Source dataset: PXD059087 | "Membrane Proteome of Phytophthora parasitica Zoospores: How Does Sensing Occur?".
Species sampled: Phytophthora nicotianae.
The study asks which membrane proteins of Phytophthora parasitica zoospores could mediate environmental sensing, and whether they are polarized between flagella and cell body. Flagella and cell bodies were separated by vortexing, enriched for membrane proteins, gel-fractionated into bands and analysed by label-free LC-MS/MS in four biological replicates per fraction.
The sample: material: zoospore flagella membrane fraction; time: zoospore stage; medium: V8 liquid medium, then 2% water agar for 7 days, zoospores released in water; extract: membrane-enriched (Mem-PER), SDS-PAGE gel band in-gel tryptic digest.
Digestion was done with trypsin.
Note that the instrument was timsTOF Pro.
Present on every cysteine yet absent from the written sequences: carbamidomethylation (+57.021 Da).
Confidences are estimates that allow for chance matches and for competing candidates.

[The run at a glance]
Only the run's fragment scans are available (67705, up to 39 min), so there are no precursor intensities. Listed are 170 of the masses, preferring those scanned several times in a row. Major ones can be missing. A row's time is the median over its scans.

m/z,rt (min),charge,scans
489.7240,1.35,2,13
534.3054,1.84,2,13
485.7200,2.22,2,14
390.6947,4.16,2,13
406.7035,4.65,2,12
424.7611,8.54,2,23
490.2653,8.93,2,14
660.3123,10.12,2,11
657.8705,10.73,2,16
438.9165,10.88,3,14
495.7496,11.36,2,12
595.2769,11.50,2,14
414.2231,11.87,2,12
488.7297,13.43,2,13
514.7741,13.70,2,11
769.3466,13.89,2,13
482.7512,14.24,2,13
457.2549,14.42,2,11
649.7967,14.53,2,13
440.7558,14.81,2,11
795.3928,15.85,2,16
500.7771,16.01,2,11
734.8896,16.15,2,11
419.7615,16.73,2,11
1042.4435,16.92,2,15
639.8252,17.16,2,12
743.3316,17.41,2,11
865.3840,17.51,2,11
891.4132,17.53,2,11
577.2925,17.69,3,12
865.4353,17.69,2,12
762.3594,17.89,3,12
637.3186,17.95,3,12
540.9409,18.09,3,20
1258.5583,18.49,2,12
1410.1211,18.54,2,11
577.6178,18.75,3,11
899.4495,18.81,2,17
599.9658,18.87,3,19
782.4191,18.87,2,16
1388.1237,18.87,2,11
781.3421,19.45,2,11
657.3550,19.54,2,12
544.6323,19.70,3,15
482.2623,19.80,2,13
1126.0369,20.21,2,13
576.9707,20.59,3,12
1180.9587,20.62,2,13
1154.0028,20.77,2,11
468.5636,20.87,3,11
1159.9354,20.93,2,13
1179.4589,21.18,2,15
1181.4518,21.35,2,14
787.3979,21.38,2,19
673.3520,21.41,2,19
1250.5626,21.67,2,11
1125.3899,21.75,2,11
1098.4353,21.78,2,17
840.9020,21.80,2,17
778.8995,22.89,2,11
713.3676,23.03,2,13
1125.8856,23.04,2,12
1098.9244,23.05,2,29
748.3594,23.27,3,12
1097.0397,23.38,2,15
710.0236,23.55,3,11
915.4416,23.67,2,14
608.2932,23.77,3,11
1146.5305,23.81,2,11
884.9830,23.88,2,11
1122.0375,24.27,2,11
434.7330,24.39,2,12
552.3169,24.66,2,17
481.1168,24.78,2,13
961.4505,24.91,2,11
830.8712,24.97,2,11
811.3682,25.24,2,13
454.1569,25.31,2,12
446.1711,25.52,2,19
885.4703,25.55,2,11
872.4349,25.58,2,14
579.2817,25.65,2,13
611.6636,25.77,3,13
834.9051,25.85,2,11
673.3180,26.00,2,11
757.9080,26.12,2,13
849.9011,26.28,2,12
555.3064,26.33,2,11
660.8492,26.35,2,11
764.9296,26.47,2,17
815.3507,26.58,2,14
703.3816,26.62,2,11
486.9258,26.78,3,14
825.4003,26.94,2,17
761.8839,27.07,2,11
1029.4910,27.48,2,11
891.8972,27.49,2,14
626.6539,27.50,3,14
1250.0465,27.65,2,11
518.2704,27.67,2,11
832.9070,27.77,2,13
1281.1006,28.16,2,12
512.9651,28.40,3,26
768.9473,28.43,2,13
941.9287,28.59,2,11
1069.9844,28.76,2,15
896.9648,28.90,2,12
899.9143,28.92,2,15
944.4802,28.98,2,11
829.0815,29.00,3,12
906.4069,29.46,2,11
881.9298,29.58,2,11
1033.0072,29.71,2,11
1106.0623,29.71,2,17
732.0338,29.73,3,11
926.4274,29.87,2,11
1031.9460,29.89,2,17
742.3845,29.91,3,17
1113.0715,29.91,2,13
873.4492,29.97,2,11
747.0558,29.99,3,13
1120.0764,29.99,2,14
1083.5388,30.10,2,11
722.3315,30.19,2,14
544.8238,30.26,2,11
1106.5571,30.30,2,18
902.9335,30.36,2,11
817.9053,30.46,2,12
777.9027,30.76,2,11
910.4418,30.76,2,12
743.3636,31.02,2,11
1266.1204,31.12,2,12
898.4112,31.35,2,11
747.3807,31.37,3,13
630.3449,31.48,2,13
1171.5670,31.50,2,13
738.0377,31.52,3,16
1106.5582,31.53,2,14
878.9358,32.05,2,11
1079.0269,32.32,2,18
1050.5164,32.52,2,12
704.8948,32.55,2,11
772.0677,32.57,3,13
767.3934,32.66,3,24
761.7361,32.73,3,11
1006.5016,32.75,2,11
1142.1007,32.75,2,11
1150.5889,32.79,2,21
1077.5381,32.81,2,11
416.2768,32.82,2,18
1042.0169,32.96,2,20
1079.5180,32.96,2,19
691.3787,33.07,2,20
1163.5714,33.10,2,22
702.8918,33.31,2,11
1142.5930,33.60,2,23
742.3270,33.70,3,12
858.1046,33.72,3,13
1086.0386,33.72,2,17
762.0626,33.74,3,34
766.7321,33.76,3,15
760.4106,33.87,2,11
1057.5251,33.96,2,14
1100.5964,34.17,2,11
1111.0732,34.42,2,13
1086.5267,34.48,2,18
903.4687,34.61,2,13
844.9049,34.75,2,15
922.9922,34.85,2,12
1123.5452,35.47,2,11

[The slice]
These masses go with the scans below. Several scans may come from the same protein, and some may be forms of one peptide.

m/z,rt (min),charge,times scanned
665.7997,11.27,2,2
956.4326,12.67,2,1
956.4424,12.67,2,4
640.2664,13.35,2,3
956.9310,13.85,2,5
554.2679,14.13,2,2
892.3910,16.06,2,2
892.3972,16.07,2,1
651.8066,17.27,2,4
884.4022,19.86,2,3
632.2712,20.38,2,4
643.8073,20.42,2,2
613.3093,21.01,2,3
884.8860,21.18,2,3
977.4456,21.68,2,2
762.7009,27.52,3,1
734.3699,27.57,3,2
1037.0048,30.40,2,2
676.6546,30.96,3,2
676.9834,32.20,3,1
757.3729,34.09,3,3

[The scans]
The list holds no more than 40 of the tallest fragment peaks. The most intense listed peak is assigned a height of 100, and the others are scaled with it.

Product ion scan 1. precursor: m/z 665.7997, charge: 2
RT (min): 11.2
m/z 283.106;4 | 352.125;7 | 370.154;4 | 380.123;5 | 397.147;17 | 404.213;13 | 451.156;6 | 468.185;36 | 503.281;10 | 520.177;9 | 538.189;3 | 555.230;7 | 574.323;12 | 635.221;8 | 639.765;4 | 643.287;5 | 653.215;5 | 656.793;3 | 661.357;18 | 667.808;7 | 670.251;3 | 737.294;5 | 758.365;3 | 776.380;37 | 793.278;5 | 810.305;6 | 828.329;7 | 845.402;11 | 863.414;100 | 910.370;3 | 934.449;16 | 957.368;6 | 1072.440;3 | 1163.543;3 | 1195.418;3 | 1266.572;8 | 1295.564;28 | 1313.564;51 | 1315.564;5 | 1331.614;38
Fragment annotation: 283.11 = b3, 380.12 = b4-NH3, 397.15 = b4, 404.21 = y4, 451.16 = b5-NH3, 468.19 = b5, 503.28 = y5, 538.19 = b6-NH3, 574.32 = y6, 653.22 = b7-NH3, 656.79 = precursor-H2O²⁺, 661.36 = y7, 670.25 = b7, 758.37 = y8-H2O, 776.38 = y8, 810.31 = b9-H2O, 845.40 = y9-H2O, 863.41 = y9, 910.37 = b10-NH3, 934.45 = y10
Interpretation: (-17.03)-QGNNASDSAVDAAK [99%]
Source protein: Uncharacterized protein (L914_15665, W2MQZ2)

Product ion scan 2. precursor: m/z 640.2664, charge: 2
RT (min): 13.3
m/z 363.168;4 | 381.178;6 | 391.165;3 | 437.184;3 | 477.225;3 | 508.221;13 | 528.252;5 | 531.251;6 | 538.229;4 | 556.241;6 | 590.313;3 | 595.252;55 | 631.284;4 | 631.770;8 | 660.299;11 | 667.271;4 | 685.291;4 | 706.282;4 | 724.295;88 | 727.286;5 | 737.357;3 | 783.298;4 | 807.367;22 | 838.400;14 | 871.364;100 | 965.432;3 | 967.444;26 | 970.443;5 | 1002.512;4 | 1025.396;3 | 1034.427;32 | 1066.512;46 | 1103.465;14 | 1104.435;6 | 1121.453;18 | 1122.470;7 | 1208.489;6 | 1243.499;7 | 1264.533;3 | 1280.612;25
Fragment annotation: 391.17 = b4-H2O, 437.18 = y3, 508.22 = y4, 531.25 = y5-CH4SO, 538.23 = b5-H2O, 556.24 = b5, 595.25 = y5, 660.30 = y6-CH4SO, 667.27 = b6-H2O, 685.29 = b6, 706.28 = y6-H2O, 724.30 = y6, 807.37 = y7-CH4SO, 871.36 = y7, 1034.43 = y8, 1104.44 = y9-NH3, 1121.45 = y9, 1208.49 = y10
Interpretation: ASSYFESAM(+15.99)DR [99%]
Source protein: Uncharacterized protein (L914_15665, W2MQZ2)
Likely interfering peptide: NVVETM(+15.99)LESNK, charge 2, m/z 640.32; its peaks: 590.31 = y5, 737.36 = y6, 838.40 = y7, 967.44 = y8, 1066.51 = y9

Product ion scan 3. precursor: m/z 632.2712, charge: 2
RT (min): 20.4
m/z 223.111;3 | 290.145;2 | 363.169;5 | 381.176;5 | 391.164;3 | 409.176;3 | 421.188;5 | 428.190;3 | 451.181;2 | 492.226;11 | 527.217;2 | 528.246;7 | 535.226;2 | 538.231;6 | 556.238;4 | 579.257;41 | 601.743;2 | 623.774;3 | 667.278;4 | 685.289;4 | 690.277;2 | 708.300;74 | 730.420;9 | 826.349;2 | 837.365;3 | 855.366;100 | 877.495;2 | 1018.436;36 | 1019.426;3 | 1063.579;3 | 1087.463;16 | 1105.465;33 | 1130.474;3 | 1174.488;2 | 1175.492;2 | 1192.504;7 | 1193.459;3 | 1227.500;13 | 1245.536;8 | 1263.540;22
Relative to scan 2, the neutral mass is about 15.99 Da lighter. Shared peaks include that scan's b5 and b6. Shifted by that mass: scan 2's y3 to 421.19, y4 to 492.23, y5 to 579.26, y6 to 708.30, y7 to 855.37.
Fragment annotation: 290.15 = y2, 381.18 = a4, 391.16 = b4-H2O, 409.18 = b4, 421.19 = y3, 428.19 = y7²⁺, 492.23 = y4, 527.22 = internal-SYFE, 528.25 = a5, 538.23 = b5-H2O, 556.24 = b5, 579.26 = y5, 667.28 = b6-H2O, 685.29 = b6, 690.28 = y6-H2O, 708.30 = y6, 837.37 = y7-H2O, 855.37 = y7, 1018.44 = y8, 1087.46 = y9-H2O, 1105.47 = y9, 1174.49 = y10-H2O, 1175.49 = y10-H2O isotope, 1192.50 = y10, 1263.54 = precursor
Interpretation: ASSYFESAMDR [99%]
Source protein: Uncharacterized protein (L914_15665, W2MQZ2)

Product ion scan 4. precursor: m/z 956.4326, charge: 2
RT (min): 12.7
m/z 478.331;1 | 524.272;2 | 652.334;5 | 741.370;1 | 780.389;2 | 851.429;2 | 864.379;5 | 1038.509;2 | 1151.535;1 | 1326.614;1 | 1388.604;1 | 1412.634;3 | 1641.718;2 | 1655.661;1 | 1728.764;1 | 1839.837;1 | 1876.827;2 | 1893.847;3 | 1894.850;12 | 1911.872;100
Fragment annotation: 524.27 = y4, 652.33 = y5, 780.39 = y6, 851.43 = y7, 864.38 = y16²⁺, 1388.60 = b14, 1911.87 = precursor
Interpretation: AISDNSSSNNAAQQEFTK [90%]
Source protein: Uncharacterized protein (L914_15665, W2MQZ2)

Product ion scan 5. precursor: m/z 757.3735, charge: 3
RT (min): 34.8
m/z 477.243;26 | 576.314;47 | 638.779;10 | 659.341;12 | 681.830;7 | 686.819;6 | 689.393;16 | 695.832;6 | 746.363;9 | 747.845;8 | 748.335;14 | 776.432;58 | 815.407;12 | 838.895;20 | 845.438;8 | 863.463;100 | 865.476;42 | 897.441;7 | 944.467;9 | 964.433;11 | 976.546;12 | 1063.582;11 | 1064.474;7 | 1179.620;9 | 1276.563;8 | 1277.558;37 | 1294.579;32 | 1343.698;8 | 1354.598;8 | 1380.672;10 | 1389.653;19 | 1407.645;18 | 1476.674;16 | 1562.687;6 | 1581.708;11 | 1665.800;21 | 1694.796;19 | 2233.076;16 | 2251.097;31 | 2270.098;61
Fragment annotation: 477.24 = y4, 576.31 = y5, 638.78 = b13-H2O²⁺, 659.34 = b7, 689.39 = y6, 746.36 = b8, 747.85 = b15²⁺, 776.43 = y7, 838.90 = b17-H2O²⁺, 845.44 = y8-H2O, 863.46 = y8, 897.44 = b18²⁺, 964.43 = b10, 976.55 = y9, 1063.58 = y10, 1276.56 = b13-H2O, 1294.58 = b13, 1389.65 = b14-H2O, 1407.65 = b14, 1476.67 = b15-H2O, 1581.71 = b16, 1694.80 = b17, 2270.10 = precursor
Interpretation: DKGSSALSSMQDSISSLVNSTR [90%]
Source protein: Uncharacterized protein (L914_15665, W2MQZ2)

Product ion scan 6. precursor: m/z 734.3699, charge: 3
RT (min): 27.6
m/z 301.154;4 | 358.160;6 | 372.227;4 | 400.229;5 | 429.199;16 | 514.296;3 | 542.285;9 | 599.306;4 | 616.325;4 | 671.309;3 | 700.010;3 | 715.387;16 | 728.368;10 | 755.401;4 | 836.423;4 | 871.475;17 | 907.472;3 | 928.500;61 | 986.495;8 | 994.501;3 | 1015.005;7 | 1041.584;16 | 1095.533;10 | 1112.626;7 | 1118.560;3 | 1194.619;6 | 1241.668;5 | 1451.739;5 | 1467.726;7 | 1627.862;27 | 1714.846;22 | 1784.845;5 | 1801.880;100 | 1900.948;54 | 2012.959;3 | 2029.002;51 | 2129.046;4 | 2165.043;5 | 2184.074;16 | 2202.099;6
Fragment annotation: 301.15 = b4, 372.23 = y3-NH3, 728.37 = precursor-H2O³⁺, 836.42 = y7, 907.47 = y8, 986.50 = y19²⁺, 994.50 = y9, 1015.01 = y20²⁺, 1095.53 = y10, 1194.62 = y11, 1714.85 = y16, 1784.85 = y17-NH3, 1801.88 = y17, 1900.95 = y18, 2029.00 = y20
Interpretation: ATGAVSSGVNYVTSAFQGDNKK [90%]
Source protein: Uncharacterized protein (L914_15665, W2MQZ2)

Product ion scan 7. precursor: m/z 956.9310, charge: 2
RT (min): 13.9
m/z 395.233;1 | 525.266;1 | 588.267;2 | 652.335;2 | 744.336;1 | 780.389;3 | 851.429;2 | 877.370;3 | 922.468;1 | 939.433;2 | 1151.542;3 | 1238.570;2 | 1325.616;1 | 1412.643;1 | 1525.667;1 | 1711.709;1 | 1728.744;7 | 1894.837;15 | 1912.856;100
Against scan 4, the neutral mass is about 1.00 Da heavier. Recurring here: that scan's y5, y6 and y7.
Fragment annotation: 395.23 = y3, 588.27 = b6, 652.34 = y5, 780.39 = y6, 851.43 = y7, 877.37 = b9, 922.47 = y8, 1151.54 = y10, 1238.57 = y11, 1325.62 = y12, 1412.64 = y13, 1711.71 = y16-NH3, 1728.74 = y16, 1912.86 = precursor
Interpretation: AISDNSSSN(+0.98)NAAQQEFTK [75%]; or AISDNSSSNN(+0.98)AAQQEFTK [20%]
The fragments leave the site open.
Source protein: Uncharacterized protein (L914_15665, W2MQZ2)

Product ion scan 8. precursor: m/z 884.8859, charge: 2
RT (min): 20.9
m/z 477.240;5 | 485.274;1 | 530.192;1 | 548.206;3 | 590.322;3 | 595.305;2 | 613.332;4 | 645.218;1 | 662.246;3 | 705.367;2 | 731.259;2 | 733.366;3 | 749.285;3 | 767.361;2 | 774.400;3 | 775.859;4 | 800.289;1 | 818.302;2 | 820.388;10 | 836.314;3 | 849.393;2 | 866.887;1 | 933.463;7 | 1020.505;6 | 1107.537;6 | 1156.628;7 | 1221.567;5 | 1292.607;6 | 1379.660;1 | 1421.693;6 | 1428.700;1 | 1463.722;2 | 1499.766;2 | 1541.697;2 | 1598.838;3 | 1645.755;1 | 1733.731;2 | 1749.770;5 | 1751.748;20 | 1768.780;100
Fragment annotation: 477.24 = y5, 530.19 = b5-H2O, 548.21 = b5, 590.32 = y6, 645.22 = b6-NH3, 662.25 = b6, 705.37 = y7, 731.26 = b7-H2O, 749.29 = b7, 775.86 = y15²⁺, 818.30 = b8-H2O, 820.39 = y8, 836.31 = b8, 933.46 = y9, 1020.51 = y10, 1107.54 = y11, 1221.57 = y12, 1292.61 = y13, 1768.78 = precursor
Interpretation: SMEQ(+0.98)ANSSLDDLGSSAR [95%]
Source protein: Uncharacterized protein (L914_15665, W2MQZ2)

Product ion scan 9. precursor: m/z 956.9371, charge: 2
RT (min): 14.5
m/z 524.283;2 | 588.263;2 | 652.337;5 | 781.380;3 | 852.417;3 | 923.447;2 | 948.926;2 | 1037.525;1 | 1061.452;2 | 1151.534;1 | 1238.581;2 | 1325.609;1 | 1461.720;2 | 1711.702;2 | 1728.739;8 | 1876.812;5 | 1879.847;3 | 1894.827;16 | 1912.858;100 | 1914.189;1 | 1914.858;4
Relative to scan 4, the neutral mass is about 1.01 Da heavier. Shared peaks include scan 4's y4 and y5. Moved by the same mass: that scan's y6 to 781.38.
Fragment annotation: 524.28 = y4, 588.26 = b6, 652.34 = y5, 781.38 = y6, 852.42 = y7, 923.45 = y8, 1061.45 = b11, 1151.53 = y10, 1238.58 = y11, 1325.61 = y12, 1711.70 = y16-NH3, 1728.74 = y16, 1912.86 = precursor
Interpretation: AISDNSSSNNAAQ(+0.98)QEFTK [80%]; or AISDNSSSNNAAQQ(+0.98)EFTK [5%]
The fragments leave the site open.
Source protein: Uncharacterized protein (L914_15665, W2MQZ2)

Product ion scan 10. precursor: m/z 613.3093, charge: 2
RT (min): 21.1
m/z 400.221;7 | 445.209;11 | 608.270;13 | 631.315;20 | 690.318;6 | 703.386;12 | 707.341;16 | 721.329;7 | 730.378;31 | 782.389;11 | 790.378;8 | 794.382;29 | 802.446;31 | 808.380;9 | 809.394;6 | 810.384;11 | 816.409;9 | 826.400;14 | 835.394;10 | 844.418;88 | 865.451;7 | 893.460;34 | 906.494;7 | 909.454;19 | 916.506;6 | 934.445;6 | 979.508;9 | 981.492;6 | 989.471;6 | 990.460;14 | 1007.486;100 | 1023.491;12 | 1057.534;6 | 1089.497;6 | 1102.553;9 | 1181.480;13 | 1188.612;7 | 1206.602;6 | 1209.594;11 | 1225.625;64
Fragment annotation: 400.22 = b5, 631.32 = b8, 730.38 = b9, 826.40 = y8, 844.42 = b10, 989.47 = b11-H2O, 990.46 = b11-NH3, 1007.49 = b11
Interpretation: ATGAVSSGVNYVT [90%]
Source protein: Uncharacterized protein (L914_15665, W2MQZ2)

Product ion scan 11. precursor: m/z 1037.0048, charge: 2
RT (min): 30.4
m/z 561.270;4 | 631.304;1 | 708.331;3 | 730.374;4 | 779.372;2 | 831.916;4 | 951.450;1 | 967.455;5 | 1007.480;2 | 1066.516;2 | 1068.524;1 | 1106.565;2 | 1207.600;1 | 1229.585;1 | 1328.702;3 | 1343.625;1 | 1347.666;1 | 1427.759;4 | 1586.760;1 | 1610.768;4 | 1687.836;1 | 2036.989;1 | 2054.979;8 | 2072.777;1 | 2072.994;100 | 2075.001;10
Relative to scan 6, the neutral mass is about 128.09 Da lighter. Shifted by that mass: that scan's y7 to 708.33 (y6 here), y8 to 779.37 (y7 here), y10 to 967.46 (y9 here), y11 to 1066.52 (y10 here), y16 to 1586.76 (y15 here).
Fragment annotation: 561.27 = y5, 631.30 = b8, 708.33 = y6, 730.37 = b9, 779.37 = y7, 967.46 = y9, 1007.48 = b11, 1066.52 = y10, 1106.57 = b12, 1207.60 = b13, 1229.59 = y11, 1343.63 = y12, 1347.67 = b15-H2O, 1586.76 = y15, 2072.99 = precursor
Interpretation: ATGAVSSGVNYVTSAFQGDNK [99%]
Source protein: Uncharacterized protein (L914_15665, W2MQZ2)

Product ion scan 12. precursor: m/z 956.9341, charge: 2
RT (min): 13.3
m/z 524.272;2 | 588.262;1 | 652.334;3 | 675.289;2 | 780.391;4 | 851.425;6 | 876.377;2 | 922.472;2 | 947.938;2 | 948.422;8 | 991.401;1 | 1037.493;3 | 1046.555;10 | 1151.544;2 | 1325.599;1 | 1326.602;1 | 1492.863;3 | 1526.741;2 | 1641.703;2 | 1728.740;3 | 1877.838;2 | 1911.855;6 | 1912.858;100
Against scan 4, the neutral mass is about 1.00 Da heavier. Recurring here: that scan's y4, y5, y6 and y7.
Fragment annotation: 524.27 = y4, 588.26 = b6, 652.33 = y5, 675.29 = b7, 780.39 = y6, 851.43 = y7, 876.38 = b9, 922.47 = y8, 947.94 = precursor-H2O²⁺, 948.42 = precursor-NH3²⁺, 991.40 = b10, 1037.49 = y9, 1151.54 = y10, 1325.60 = y12, 1326.60 = y12 isotope, 1641.70 = y15, 1728.74 = y16, 1912.86 = precursor
Interpretation: AISDNSSSNN(+0.98)AAQQEFTK [98%]
Source protein: Uncharacterized protein (L914_15665, W2MQZ2)

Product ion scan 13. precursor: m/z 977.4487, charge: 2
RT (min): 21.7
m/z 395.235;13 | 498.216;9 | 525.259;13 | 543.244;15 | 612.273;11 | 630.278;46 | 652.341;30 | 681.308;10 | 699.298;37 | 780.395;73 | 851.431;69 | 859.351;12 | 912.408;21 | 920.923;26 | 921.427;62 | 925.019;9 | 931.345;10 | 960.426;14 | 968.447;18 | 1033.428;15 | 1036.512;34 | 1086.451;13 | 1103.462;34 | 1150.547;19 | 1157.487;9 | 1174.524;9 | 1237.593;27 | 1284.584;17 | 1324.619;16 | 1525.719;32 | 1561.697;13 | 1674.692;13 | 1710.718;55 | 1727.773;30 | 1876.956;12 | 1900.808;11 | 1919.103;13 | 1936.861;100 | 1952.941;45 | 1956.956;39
Against scan 4, the neutral mass is about 42.03 Da heavier. Recurring here: that scan's y5, y6 and y7.
Fragment annotation: 395.24 = y3, 543.24 = b5, 612.27 = b6-H2O, 630.28 = b6, 652.34 = y5, 699.30 = b7-H2O, 780.40 = y6, 851.43 = y7, 912.41 = y17-NH3²⁺, 920.92 = y17²⁺, 968.45 = precursor-H2O²⁺, 1036.51 = y9, 1086.45 = b11-NH3, 1103.46 = b11, 1150.55 = y10, 1157.49 = b12-NH3, 1237.59 = y11, 1324.62 = y12, 1710.72 = y16-NH3, 1727.77 = y16
Interpretation: (+42.01)-AISDNSSSNNAAQQEFTK [99%]
Source protein: Uncharacterized protein (L914_15665, W2MQZ2)

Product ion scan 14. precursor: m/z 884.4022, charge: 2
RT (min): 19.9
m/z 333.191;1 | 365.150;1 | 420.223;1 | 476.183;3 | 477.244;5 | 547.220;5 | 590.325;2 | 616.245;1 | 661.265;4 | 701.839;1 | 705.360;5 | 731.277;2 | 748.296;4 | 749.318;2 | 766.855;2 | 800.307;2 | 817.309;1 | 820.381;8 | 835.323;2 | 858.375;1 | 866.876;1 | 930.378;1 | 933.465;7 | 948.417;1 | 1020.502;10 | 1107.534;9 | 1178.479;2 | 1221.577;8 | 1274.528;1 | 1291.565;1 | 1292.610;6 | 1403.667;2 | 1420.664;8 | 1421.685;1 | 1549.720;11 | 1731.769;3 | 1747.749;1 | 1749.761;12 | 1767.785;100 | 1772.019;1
Relative to scan 8, the neutral mass is about 0.97 Da lighter. Shared peaks include scan 8's y6, y7, y8, y9, y10, y11, y12 and y13. Moved by the same mass: that scan's b6 to 661.27.
Fragment annotation: 333.19 = y3, 420.22 = y4, 476.18 = b4, 477.24 = y5, 547.22 = b5, 590.33 = y6, 661.27 = b6, 701.84 = y14-H2O²⁺, 705.36 = y7, 731.28 = b7-NH3, 748.30 = b7, 766.86 = y15-NH3²⁺, 817.31 = b8-H2O, 820.38 = y8, 835.32 = b8, 933.47 = y9, 948.42 = b9, 1020.50 = y10, 1107.53 = y11, 1178.48 = b11, 1221.58 = y12, 1274.53 = b12-NH3, 1291.57 = b12, 1292.61 = y13, 1403.67 = y14-NH3, 1420.66 = y14, 1549.72 = y15, 1767.79 = precursor
Interpretation: SMEQANSSLDDLGSSAR [99%]
Source protein: Uncharacterized protein (L914_15665, W2MQZ2)

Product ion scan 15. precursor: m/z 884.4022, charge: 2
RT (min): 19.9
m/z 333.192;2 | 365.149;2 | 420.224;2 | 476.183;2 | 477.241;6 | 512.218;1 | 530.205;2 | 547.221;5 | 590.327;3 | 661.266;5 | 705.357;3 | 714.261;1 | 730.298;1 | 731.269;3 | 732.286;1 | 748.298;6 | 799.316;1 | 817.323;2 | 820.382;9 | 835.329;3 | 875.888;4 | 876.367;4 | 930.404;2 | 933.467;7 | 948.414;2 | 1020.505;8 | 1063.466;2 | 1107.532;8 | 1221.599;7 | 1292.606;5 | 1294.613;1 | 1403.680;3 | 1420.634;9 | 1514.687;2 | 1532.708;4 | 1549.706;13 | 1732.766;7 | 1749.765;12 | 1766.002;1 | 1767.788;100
The same precursor as scan 14 and at about the same time. The peaks in common include scan 14's y6, y7, y8, y9, y10, y11, y13 and y15.
Fragment annotation: 333.19 = y3, 420.22 = y4, 476.18 = b4, 477.24 = y5, 547.22 = b5, 590.33 = y6, 661.27 = b6, 705.36 = y7, 731.27 = b7-NH3, 748.30 = b7, 817.32 = b8-H2O, 820.38 = y8, 835.33 = b8, 875.89 = precursor-NH3²⁺, 930.40 = b9-H2O, 933.47 = y9, 948.41 = b9, 1020.51 = y10, 1107.53 = y11, 1292.61 = y13, 1532.71 = y15-NH3, 1549.71 = y15, 1767.79 = precursor
Interpretation: SMEQANSSLDDLGSSAR [99%]
Source protein: Uncharacterized protein (L914_15665, W2MQZ2)

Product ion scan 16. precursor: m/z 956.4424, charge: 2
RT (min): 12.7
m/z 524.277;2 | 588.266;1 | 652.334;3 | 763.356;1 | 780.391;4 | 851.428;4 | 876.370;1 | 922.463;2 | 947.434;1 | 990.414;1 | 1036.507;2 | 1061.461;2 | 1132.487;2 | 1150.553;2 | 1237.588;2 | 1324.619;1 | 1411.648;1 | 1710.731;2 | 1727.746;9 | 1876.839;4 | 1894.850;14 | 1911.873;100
Same precursor as scan 4 and at about the same time. Shared peaks include scan 4's y4, y5, y6 and y7.
Fragment annotation: 524.28 = y4, 588.27 = b6, 652.33 = y5, 763.36 = y14²⁺, 780.39 = y6, 851.43 = y7, 876.37 = b9, 922.46 = y8, 947.43 = precursor-H2O²⁺, 990.41 = b10, 1036.51 = y9, 1061.46 = b11, 1132.49 = b12, 1150.55 = y10, 1237.59 = y11, 1324.62 = y12, 1411.65 = y13, 1710.73 = y16-NH3, 1727.75 = y16, 1911.87 = precursor
Interpretation: AISDNSSSNNAAQQEFTK [99%]
Source protein: Uncharacterized protein (L914_15665, W2MQZ2)

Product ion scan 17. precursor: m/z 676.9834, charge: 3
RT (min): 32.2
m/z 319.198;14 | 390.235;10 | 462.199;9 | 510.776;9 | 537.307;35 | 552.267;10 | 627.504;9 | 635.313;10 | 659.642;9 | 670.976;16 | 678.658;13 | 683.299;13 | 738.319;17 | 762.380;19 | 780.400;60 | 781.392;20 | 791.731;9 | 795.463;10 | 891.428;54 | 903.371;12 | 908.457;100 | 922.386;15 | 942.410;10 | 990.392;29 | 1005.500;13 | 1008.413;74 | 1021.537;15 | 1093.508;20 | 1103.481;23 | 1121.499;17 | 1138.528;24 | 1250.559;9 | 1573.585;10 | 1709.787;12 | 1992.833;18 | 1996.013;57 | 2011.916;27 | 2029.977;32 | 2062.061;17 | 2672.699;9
Fragment annotation: 319.20 = y3, 390.24 = y4, 462.20 = internal-NQ(+0.98)FA, 537.31 = y5, 670.98 = precursor-H2O³⁺, 738.32 = b13-NH3²⁺, 762.38 = y7-H2O, 780.40 = y7, 891.43 = y8-NH3, 903.37 = b8-H2O, 908.46 = y8, 990.39 = b9-H2O, 1008.41 = b9, 1021.54 = y9, 1093.51 = a10, 1103.48 = b10-H2O, 1121.50 = b10
Interpretation: DSTFHGFESLQNQ(+0.98)FAATK [50%]; or DSTFHGFESLQN(+0.98)QFAATK [35%]
The fragments leave the site open.
Source protein: Uncharacterized protein (L914_15665, W2MQZ2)

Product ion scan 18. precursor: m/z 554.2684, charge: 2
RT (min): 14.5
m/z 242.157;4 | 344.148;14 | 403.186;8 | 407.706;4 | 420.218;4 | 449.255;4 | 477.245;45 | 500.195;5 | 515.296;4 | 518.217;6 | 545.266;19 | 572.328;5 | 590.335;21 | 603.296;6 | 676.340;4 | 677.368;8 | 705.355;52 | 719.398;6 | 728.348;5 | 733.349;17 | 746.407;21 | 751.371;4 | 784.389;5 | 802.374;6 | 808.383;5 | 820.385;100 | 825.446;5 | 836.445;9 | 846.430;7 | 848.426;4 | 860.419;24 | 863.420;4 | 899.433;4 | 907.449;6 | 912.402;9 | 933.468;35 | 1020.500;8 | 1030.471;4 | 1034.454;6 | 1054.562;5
Against scan 14, the neutral mass is about 660.27 Da lighter. The peaks in common include scan 14's y4, y5, y6, y7, y8, y9 and y10. Moved by the same mass: that scan's b11 to 518.22 (b5 here).
Fragment annotation: 344.15 = internal-LDD, 403.19 = b4, 420.22 = y4, 477.25 = y5, 500.20 = b5-H2O, 518.22 = b5, 545.27 = precursor-H2O²⁺, 572.33 = y6-H2O, 590.34 = y6, 705.36 = y7, 802.37 = y8-H2O, 820.39 = y8, 933.47 = y9, 1020.50 = y10
Interpretation: SSLDDLGSSAR [99%]
Source protein: Uncharacterized protein (L914_15665, W2MQZ2)

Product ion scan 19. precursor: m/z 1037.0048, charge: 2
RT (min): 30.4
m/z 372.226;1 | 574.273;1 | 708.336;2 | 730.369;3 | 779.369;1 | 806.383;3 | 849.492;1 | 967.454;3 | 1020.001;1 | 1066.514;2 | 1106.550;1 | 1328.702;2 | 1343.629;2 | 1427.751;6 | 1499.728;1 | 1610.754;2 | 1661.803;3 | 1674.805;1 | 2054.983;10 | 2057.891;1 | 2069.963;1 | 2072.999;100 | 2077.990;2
Same precursor as scan 11 and at about the same time. Recurring here: scan 11's b9, b12, y6, y7, y9, y10 and y12.
Fragment annotation: 574.27 = b7, 708.34 = y6, 730.37 = b9, 779.37 = y7, 967.45 = y9, 1066.51 = y10, 1106.55 = b12, 1343.63 = y12, 1499.73 = y14, 2073.00 = precursor
Interpretation: ATGAVSSGVNYVTSAFQGDNK [90%]
Source protein: Uncharacterized protein (L914_15665, W2MQZ2)

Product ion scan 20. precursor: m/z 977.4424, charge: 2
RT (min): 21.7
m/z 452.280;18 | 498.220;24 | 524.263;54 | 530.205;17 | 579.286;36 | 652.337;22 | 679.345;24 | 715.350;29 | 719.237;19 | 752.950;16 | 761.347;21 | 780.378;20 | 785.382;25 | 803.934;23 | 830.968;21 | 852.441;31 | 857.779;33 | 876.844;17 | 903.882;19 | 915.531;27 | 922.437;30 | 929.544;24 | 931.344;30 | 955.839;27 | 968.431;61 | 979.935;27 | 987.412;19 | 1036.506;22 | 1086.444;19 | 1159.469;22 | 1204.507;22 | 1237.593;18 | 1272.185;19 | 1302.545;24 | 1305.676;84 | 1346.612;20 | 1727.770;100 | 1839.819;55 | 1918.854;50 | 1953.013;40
Same precursor as scan 13 and at about the same time. Shared peaks include that scan's y5, y6, y9, y11 and y16.
Fragment annotation: 524.26 = y4, 652.34 = y5, 780.38 = y6, 968.43 = precursor-H2O²⁺, 1036.51 = y9, 1086.44 = b11-NH3, 1237.59 = y11, 1302.55 = b13, 1727.77 = y16
Interpretation: (+42.01)-AISDNSSSNNAAQQEFTK [90%]
Source protein: Uncharacterized protein (L914_15665, W2MQZ2)

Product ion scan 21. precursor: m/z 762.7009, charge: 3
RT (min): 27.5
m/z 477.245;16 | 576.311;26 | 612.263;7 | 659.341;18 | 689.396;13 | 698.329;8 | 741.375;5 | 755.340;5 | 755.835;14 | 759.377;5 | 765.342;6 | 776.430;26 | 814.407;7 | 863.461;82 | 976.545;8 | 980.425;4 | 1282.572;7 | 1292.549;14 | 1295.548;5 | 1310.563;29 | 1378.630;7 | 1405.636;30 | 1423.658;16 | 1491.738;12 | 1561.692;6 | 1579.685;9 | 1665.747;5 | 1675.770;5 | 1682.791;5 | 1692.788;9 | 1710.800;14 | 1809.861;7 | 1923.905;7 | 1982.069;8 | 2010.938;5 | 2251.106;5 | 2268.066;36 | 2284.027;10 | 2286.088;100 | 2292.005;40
Against scan 5, this peptide measures about 15.98 Da heavier. Recurring here: scan 5's b7, y4, y5, y6, y7, y8 and y9. Shifted by that mass, divided by the ion's charge: scan 5's b10 to 980.43, b13 to 1310.56, b14 to 1423.66, b15²⁺ to 755.84, b17 to 1710.80.
Fragment annotation: 477.25 = y4, 576.31 = y5, 612.26 = b12²⁺, 659.34 = b7, 689.40 = y6, 741.38 = precursor-CH4SO³⁺, 755.84 = b15²⁺, 776.43 = y7, 863.46 = y8, 976.55 = y9, 980.43 = b10, 1282.57 = a13, 1292.55 = b13-H2O, 1310.56 = b13, 1405.64 = b14-H2O, 1423.66 = b14, 1579.69 = b16-H2O, 1682.79 = a17, 1692.79 = b17-H2O, 1710.80 = b17, 1809.86 = b18, 1923.91 = b19, 2010.94 = b20, 2286.09 = precursor
Interpretation: DKGSSALSSM(+15.99)QDSISSLVNSTR [99%]
Source protein: Uncharacterized protein (L914_15665, W2MQZ2)

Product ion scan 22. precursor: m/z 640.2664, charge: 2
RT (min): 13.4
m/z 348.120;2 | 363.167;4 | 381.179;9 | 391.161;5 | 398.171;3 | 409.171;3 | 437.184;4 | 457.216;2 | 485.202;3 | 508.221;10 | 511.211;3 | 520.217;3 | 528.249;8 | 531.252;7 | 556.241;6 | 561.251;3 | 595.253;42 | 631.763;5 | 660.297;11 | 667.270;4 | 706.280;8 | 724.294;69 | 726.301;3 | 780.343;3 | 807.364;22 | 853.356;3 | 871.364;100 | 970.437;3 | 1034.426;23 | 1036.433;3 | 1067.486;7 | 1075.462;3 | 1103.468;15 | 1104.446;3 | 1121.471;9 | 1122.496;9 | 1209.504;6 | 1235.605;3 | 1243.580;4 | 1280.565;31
The same precursor as scan 2 and at about the same time. The peaks in common include scan 2's b5, y3, y4, y5, y6, y7, y8 and y9.
Fragment annotation: 381.18 = a4, 391.16 = b4-H2O, 398.17 = internal-SYF, 409.17 = b4, 437.18 = y3, 485.20 = internal-SSYF, 508.22 = y4, 528.25 = a5, 531.25 = y5-CH4SO, 556.24 = b5, 595.25 = y5, 631.76 = precursor-NH3²⁺, 660.30 = y6-CH4SO, 667.27 = b6-H2O, 706.28 = y6-H2O, 724.29 = y6, 807.36 = y7-CH4SO, 853.36 = y7-H2O, 871.36 = y7, 1034.43 = y8, 1104.45 = y9-NH3, 1121.47 = y9
Interpretation: ASSYFESAM(+15.99)DR [99%]
Source protein: Uncharacterized protein (L914_15665, W2MQZ2)

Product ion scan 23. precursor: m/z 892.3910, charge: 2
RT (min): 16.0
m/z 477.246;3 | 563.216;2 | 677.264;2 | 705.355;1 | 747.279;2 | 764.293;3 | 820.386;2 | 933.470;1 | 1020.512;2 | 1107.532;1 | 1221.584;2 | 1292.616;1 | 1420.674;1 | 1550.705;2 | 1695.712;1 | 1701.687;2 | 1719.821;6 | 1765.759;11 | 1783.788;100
Relative to scan 14, this peptide measures about 15.98 Da heavier. Recurring here: scan 14's y7, y8, y9, y10, y11, y12, y13 and y14.
Fragment annotation: 477.25 = y5, 563.22 = b5, 677.26 = b6, 705.36 = y7, 764.29 = b7, 820.39 = y8, 933.47 = y9, 1020.51 = y10, 1107.53 = y11, 1221.58 = y12, 1292.62 = y13, 1420.67 = y14, 1783.79 = precursor
Interpretation: SM(+15.99)EQANSSLDDLGSSAR [90%]
Source protein: Uncharacterized protein (L914_15665, W2MQZ2)

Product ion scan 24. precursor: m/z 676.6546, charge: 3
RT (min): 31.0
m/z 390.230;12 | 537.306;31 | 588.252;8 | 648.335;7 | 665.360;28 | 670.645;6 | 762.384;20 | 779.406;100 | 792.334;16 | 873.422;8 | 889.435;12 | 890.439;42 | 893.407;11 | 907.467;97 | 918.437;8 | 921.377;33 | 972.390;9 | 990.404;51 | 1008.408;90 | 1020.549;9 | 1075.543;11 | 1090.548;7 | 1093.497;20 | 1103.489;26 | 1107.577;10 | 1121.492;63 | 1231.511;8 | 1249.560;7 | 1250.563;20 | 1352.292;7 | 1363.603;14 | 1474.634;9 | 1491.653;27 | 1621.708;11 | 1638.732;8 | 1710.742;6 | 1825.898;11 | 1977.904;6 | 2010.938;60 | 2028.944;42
Fragment annotation: 537.31 = y5, 648.34 = y6-NH3, 665.36 = y6, 670.65 = precursor-H2O³⁺, 762.38 = y7-NH3, 779.41 = y7, 792.33 = b7, 890.44 = y8-NH3, 907.47 = y8, 921.38 = b8, 990.40 = b9-H2O, 1008.41 = b9, 1020.55 = y9, 1090.55 = y10-NH3, 1093.50 = a10, 1103.49 = b10-H2O, 1107.58 = y10, 1121.49 = b10, 1249.56 = b11, 1363.60 = b12, 1474.63 = b13-NH3, 1491.65 = b13, 1621.71 = b14-NH3, 1638.73 = b14, 1825.90 = y16
Interpretation: DSTFHGFESLQNQFAATK [99%]
Source protein: Uncharacterized protein (L914_15665, W2MQZ2)

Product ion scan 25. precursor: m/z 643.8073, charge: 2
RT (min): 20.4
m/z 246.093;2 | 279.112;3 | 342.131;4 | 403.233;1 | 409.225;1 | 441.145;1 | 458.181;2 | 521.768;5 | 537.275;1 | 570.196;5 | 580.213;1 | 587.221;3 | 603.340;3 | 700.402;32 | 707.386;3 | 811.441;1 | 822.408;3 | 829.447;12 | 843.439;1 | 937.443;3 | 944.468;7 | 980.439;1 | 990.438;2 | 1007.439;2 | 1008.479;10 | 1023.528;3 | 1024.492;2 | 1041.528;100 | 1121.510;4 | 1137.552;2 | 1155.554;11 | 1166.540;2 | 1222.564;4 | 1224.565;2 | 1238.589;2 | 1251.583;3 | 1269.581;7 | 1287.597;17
Fragment annotation: 246.09 = b2, 342.13 = internal-PDE, 403.23 = y3, 441.15 = b4-NH3, 458.18 = b4, 570.20 = b5-NH3, 587.22 = b5, 603.34 = y5, 700.40 = y6, 811.44 = y7-H2O, 829.45 = y7, 944.47 = y8, 980.44 = b9-NH3, 1023.53 = y9-H2O, 1024.49 = y9-NH3, 1041.53 = y9, 1137.55 = y10-H2O, 1155.55 = y10
Interpretation: MNPDEPSLIDR [99%]
Source protein: Uncharacterized protein (L914_15665, W2MQZ2)
Likely interfering peptide: MM(+15.99)ADDGLQSFR, charge 2, m/z 643.78; its peaks: 409.23 = y3, 707.39 = y6, 937.44 = y8, 1008.48 = y9

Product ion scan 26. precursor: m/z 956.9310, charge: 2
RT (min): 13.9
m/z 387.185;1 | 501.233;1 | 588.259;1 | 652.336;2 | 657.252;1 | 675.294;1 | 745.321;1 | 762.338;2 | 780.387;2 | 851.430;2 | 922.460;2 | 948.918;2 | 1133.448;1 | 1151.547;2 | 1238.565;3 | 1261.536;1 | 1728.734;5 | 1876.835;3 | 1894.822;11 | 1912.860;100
The same precursor as scan 12. Shared peaks include scan 12's b6, b7, y5, y6, y7, y8, y10 and y16.
Fragment annotation: 387.19 = b4, 501.23 = b5, 588.26 = b6, 652.34 = y5, 675.29 = b7, 762.34 = b8, 780.39 = y6, 851.43 = y7, 922.46 = y8, 1133.45 = b12, 1151.55 = y10, 1238.57 = y11, 1261.54 = b13, 1728.73 = y16, 1912.86 = precursor
Interpretation: AISDNSSSNN(+0.98)AAQQEFTK [55%]; or AISDNSSSN(+0.98)NAAQQEFTK [45%]
The fragments leave the site open.
Source protein: Uncharacterized protein (L914_15665, W2MQZ2)

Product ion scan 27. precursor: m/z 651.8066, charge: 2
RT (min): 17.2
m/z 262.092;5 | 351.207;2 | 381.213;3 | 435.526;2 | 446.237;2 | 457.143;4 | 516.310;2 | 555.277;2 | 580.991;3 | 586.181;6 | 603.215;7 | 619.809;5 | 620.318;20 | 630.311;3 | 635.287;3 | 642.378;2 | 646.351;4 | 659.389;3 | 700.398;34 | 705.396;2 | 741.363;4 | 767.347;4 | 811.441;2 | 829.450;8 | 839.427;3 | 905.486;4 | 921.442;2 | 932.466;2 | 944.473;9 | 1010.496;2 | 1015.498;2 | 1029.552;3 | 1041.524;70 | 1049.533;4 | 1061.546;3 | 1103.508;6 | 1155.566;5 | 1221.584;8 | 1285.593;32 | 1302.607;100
Compared with scan 25, the neutral mass is about 16.00 Da heavier. Shared peaks include scan 25's y6, y7, y8, y9 and y10. Moved by the same mass: that scan's b5 to 603.22.
Fragment annotation: 457.14 = b4-NH3, 516.31 = y4, 586.18 = b5-NH3, 603.22 = b5, 619.81 = precursor-CH4SO²⁺, 700.40 = y6, 811.44 = y7-H2O, 829.45 = y7, 944.47 = y8, 1041.52 = y9, 1155.57 = y10, 1302.61 = precursor
Interpretation: M(+15.99)NPDEPSLIDR [99%]
Source protein: Uncharacterized protein (L914_15665, W2MQZ2)

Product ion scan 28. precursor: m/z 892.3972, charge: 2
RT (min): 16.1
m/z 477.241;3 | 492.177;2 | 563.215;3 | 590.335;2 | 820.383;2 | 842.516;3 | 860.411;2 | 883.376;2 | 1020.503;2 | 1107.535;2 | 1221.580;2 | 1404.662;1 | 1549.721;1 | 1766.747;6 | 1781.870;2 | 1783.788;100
The same precursor as scan 23 and at about the same time. The peaks in common include that scan's b5, y5, y8, y10, y11 and y12.
Fragment annotation: 477.24 = y5, 492.18 = b4, 563.22 = b5, 590.34 = y6, 820.38 = y8, 1020.50 = y10, 1107.54 = y11, 1221.58 = y12, 1549.72 = y15, 1783.79 = precursor
Interpretation: SM(+15.99)EQANSSLDDLGSSAR [99%]
Source protein: Uncharacterized protein (L914_15665, W2MQZ2)

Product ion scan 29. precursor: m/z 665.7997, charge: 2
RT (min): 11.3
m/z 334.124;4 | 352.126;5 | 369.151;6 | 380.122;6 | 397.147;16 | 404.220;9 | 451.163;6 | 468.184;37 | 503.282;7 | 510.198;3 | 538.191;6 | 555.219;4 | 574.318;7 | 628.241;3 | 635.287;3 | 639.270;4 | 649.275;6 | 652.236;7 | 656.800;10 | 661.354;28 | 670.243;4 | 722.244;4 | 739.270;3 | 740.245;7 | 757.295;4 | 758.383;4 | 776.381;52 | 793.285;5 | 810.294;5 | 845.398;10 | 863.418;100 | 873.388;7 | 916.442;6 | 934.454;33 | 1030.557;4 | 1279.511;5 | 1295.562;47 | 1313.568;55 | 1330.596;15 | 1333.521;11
Same precursor as scan 1 and at about the same time. The peaks in common include scan 1's b7, y4, y5, y6, y7, y8, y9 and y10.
Fragment annotation: 369.15 = a4, 380.12 = b4-NH3, 397.15 = b4, 404.22 = y4, 451.16 = b5-NH3, 468.18 = b5, 503.28 = y5, 538.19 = b6-NH3, 555.22 = b6, 574.32 = y6, 652.24 = b7-H2O, 656.80 = precursor-H2O²⁺, 661.35 = y7, 670.24 = b7, 739.27 = b8-H2O, 740.25 = b8-NH3, 758.38 = y8-H2O, 776.38 = y8, 810.29 = b9-H2O, 845.40 = y9-H2O, 863.42 = y9, 916.44 = y10-H2O, 934.45 = y10, 1330.60 = precursor
Interpretation: (-17.03)-QGNNASDSAVDAAK [99%]
Source protein: Uncharacterized protein (L914_15665, W2MQZ2)

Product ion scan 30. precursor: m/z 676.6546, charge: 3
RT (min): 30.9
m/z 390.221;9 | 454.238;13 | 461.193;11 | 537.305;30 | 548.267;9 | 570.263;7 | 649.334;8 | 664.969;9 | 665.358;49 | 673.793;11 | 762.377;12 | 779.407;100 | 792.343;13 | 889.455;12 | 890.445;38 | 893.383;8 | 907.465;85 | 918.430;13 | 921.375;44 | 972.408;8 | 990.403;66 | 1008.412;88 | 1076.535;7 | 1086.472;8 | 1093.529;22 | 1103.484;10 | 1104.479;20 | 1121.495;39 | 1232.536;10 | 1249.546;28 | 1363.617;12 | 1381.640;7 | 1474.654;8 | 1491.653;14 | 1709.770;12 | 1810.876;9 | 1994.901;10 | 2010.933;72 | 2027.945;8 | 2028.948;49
The same precursor as scan 24 and at about the same time. The peaks in common include scan 24's b9, b10, b11, b13, y5, y6, y7 and y8.
Fragment annotation: 454.24 = y8²⁺, 461.19 = b8²⁺, 537.31 = y5, 665.36 = y6, 673.79 = b12-NH3²⁺, 762.38 = y7-NH3, 779.41 = y7, 792.34 = b7, 889.46 = y8-H2O, 890.45 = y8-NH3, 893.38 = a8, 907.47 = y8, 921.38 = b8, 990.40 = b9-H2O, 1008.41 = b9, 1103.48 = b10-H2O, 1121.50 = b10, 1232.54 = b11-NH3, 1249.55 = b11, 1491.65 = b13, 1709.77 = b15, 2027.95 = precursor
Interpretation: DSTFHGFESLQNQFAATK [90%]
Source protein: Uncharacterized protein (L914_15665, W2MQZ2)

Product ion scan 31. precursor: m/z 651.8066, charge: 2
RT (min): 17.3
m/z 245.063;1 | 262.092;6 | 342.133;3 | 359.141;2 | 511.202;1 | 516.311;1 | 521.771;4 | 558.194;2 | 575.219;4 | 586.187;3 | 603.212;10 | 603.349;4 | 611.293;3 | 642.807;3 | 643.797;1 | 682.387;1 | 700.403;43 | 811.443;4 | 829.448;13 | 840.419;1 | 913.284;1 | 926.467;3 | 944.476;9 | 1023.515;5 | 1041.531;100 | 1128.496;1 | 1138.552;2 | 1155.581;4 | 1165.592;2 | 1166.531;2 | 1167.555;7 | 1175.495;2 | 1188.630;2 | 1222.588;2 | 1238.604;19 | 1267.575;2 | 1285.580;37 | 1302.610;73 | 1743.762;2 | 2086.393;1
The same precursor as scan 27 and at about the same time. The peaks in common include that scan's b5, y6, y7, y8, y9 and y10.
Fragment annotation: 245.06 = b2-NH3, 342.13 = internal-PDE, 359.14 = b3, 575.22 = a5, 586.19 = b5-NH3, 603.21 = b5, 603.35 = y5, 642.81 = precursor-H2O²⁺, 682.39 = y6-H2O, 700.40 = y6, 811.44 = y7-H2O, 829.45 = y7, 926.47 = y8-H2O, 944.48 = y8, 1023.52 = y9-H2O, 1041.53 = y9, 1128.50 = b10, 1138.55 = y10-NH3, 1155.58 = y10, 1302.61 = precursor
Interpretation: M(+15.99)NPDEPSLIDR [99%]
Source protein: Uncharacterized protein (L914_15665, W2MQZ2)

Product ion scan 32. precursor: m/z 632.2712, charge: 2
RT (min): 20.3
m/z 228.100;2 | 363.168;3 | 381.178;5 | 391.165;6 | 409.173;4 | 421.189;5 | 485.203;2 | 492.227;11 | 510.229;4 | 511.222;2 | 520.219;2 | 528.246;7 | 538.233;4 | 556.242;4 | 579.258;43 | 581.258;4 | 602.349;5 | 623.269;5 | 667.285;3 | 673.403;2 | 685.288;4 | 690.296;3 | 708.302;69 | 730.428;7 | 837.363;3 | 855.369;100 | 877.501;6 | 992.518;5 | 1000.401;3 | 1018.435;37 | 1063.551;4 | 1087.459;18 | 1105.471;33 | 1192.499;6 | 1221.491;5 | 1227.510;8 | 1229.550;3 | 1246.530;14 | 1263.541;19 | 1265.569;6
The same precursor as scan 3 and at about the same time. The peaks in common include scan 3's y3, y4, y5, y6, y7, y8, y9 and y10.
Fragment annotation: 228.10 = b3-H2O, 381.18 = a4, 391.17 = b4-H2O, 409.17 = b4, 421.19 = y3, 485.20 = internal-SSYF, 492.23 = y4, 528.25 = a5, 538.23 = b5-H2O, 556.24 = b5, 579.26 = y5, 623.27 = precursor-H2O²⁺, 685.29 = b6, 690.30 = y6-H2O, 708.30 = y6, 837.36 = y7-H2O, 855.37 = y7, 1018.44 = y8, 1087.46 = y9-H2O, 1105.47 = y9, 1192.50 = y10, 1263.54 = precursor
Interpretation: ASSYFESAMDR [99%]
Source protein: Uncharacterized protein (L914_15665, W2MQZ2)

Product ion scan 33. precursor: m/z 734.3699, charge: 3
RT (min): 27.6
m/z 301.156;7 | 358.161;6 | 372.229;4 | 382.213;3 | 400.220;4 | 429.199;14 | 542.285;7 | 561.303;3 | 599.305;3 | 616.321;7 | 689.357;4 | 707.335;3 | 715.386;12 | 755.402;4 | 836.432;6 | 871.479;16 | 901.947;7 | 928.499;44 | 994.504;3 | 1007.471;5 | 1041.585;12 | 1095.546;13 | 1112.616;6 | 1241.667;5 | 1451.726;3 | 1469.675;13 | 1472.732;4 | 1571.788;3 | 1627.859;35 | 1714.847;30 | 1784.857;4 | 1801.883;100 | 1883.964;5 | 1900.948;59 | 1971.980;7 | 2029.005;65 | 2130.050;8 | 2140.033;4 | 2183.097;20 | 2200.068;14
The same precursor as scan 6 and at about the same time. The peaks in common include scan 6's b4, y7, y9, y10, y16, y17, y18 and y20.
Fragment annotation: 301.16 = b4, 372.23 = y3-NH3, 382.21 = b5-H2O, 400.22 = b5, 561.30 = y5, 689.36 = y6, 836.43 = y7, 994.50 = y9, 1007.47 = b11, 1095.55 = y10, 1714.85 = y16, 1784.86 = y17-NH3, 1801.88 = y17, 1900.95 = y18, 1971.98 = y19, 2029.01 = y20, 2130.05 = y21
Interpretation: ATGAVSSGVNYVTSAFQGDNKK [99%]
Source protein: Uncharacterized protein (L914_15665, W2MQZ2)

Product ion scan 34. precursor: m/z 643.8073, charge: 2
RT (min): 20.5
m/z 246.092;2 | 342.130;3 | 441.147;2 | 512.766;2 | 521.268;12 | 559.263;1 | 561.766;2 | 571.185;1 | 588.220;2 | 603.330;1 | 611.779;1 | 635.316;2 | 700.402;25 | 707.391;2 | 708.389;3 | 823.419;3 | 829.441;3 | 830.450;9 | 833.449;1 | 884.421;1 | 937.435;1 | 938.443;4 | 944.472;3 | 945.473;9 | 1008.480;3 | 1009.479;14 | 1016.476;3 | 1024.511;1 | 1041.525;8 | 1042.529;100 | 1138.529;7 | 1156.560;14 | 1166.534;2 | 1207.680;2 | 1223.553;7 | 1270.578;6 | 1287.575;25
Same precursor as scan 25 and at about the same time. Shared peaks include scan 25's b2, y6, y7, y8 and y9.
Fragment annotation: 246.09 = b2, 342.13 = internal-PDE, 441.15 = b4-NH3, 521.27 = y9²⁺, 700.40 = y6, 829.44 = y7, 944.47 = y8, 1041.53 = y9
Interpretation: MNPDEPSLIDR [90%]
Source protein: Uncharacterized protein (L914_15665, W2MQZ2)

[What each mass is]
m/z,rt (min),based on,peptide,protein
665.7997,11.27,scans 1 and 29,(-17.03)-QGNNASDSAVDAAK,Uncharacterized protein (W2MQZ2)
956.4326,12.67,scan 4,AISDNSSSNNAAQQEFTK,Uncharacterized protein (W2MQZ2)
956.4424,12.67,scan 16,AISDNSSSNNAAQQEFTK,Uncharacterized protein (W2MQZ2)
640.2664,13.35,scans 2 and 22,ASSYFESAM(+15.99)DR,Uncharacterized protein (W2MQZ2)
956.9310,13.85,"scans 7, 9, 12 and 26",AISDNSSSNN(+0.98)AAQQEFTK,Uncharacterized protein (W2MQZ2)
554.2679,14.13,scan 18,SSLDDLGSSAR,Uncharacterized protein (W2MQZ2)
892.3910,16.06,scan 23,SM(+15.99)EQANSSLDDLGSSAR,Uncharacterized protein (W2MQZ2)
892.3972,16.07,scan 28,SM(+15.99)EQANSSLDDLGSSAR,Uncharacterized protein (W2MQZ2)
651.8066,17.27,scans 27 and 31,M(+15.99)NPDEPSLIDR,Uncharacterized protein (W2MQZ2)
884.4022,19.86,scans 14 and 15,SMEQANSSLDDLGSSAR,Uncharacterized protein (W2MQZ2)
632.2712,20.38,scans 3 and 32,ASSYFESAMDR,Uncharacterized protein (W2MQZ2)
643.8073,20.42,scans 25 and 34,MNPDEPSLIDR,Uncharacterized protein (W2MQZ2)
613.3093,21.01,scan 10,ATGAVSSGVNYVT,Uncharacterized protein (W2MQZ2)
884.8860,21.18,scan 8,SMEQ(+0.98)ANSSLDDLGSSAR,Uncharacterized protein (W2MQZ2)
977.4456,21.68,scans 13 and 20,(+42.01)-AISDNSSSNNAAQQEFTK,Uncharacterized protein (W2MQZ2)
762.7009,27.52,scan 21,DKGSSALSSM(+15.99)QDSISSLVNSTR,Uncharacterized protein (W2MQZ2)
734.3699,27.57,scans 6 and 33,ATGAVSSGVNYVTSAFQGDNKK,Uncharacterized protein (W2MQZ2)
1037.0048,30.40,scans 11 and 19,ATGAVSSGVNYVTSAFQGDNK,Uncharacterized protein (W2MQZ2)
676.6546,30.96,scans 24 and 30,DSTFHGFESLQNQFAATK,Uncharacterized protein (W2MQZ2)
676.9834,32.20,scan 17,DSTFHGFESLQNQ(+0.98)FAATK (site uncertain),Uncharacterized protein (W2MQZ2)
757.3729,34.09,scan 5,DKGSSALSSMQDSISSLVNSTR,Uncharacterized protein (W2MQZ2)

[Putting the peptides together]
- Scans 1, 2, 3, 4, 5, 6, 7, 8, 9, 10, 11, 12, 13, 14, 15, 16, 17, 18, 19, 20, 21, 22, 23, 24, 25, 26, 27, 28, 29, 30, 31, 32, 33 and 34: 11 peptides of Uncharacterized protein (L914_15665, W2MQZ2). These scans cover residues 2-19, 56-66, 84-97, 99-115, 134-173 and 198-230 of its 230 residues.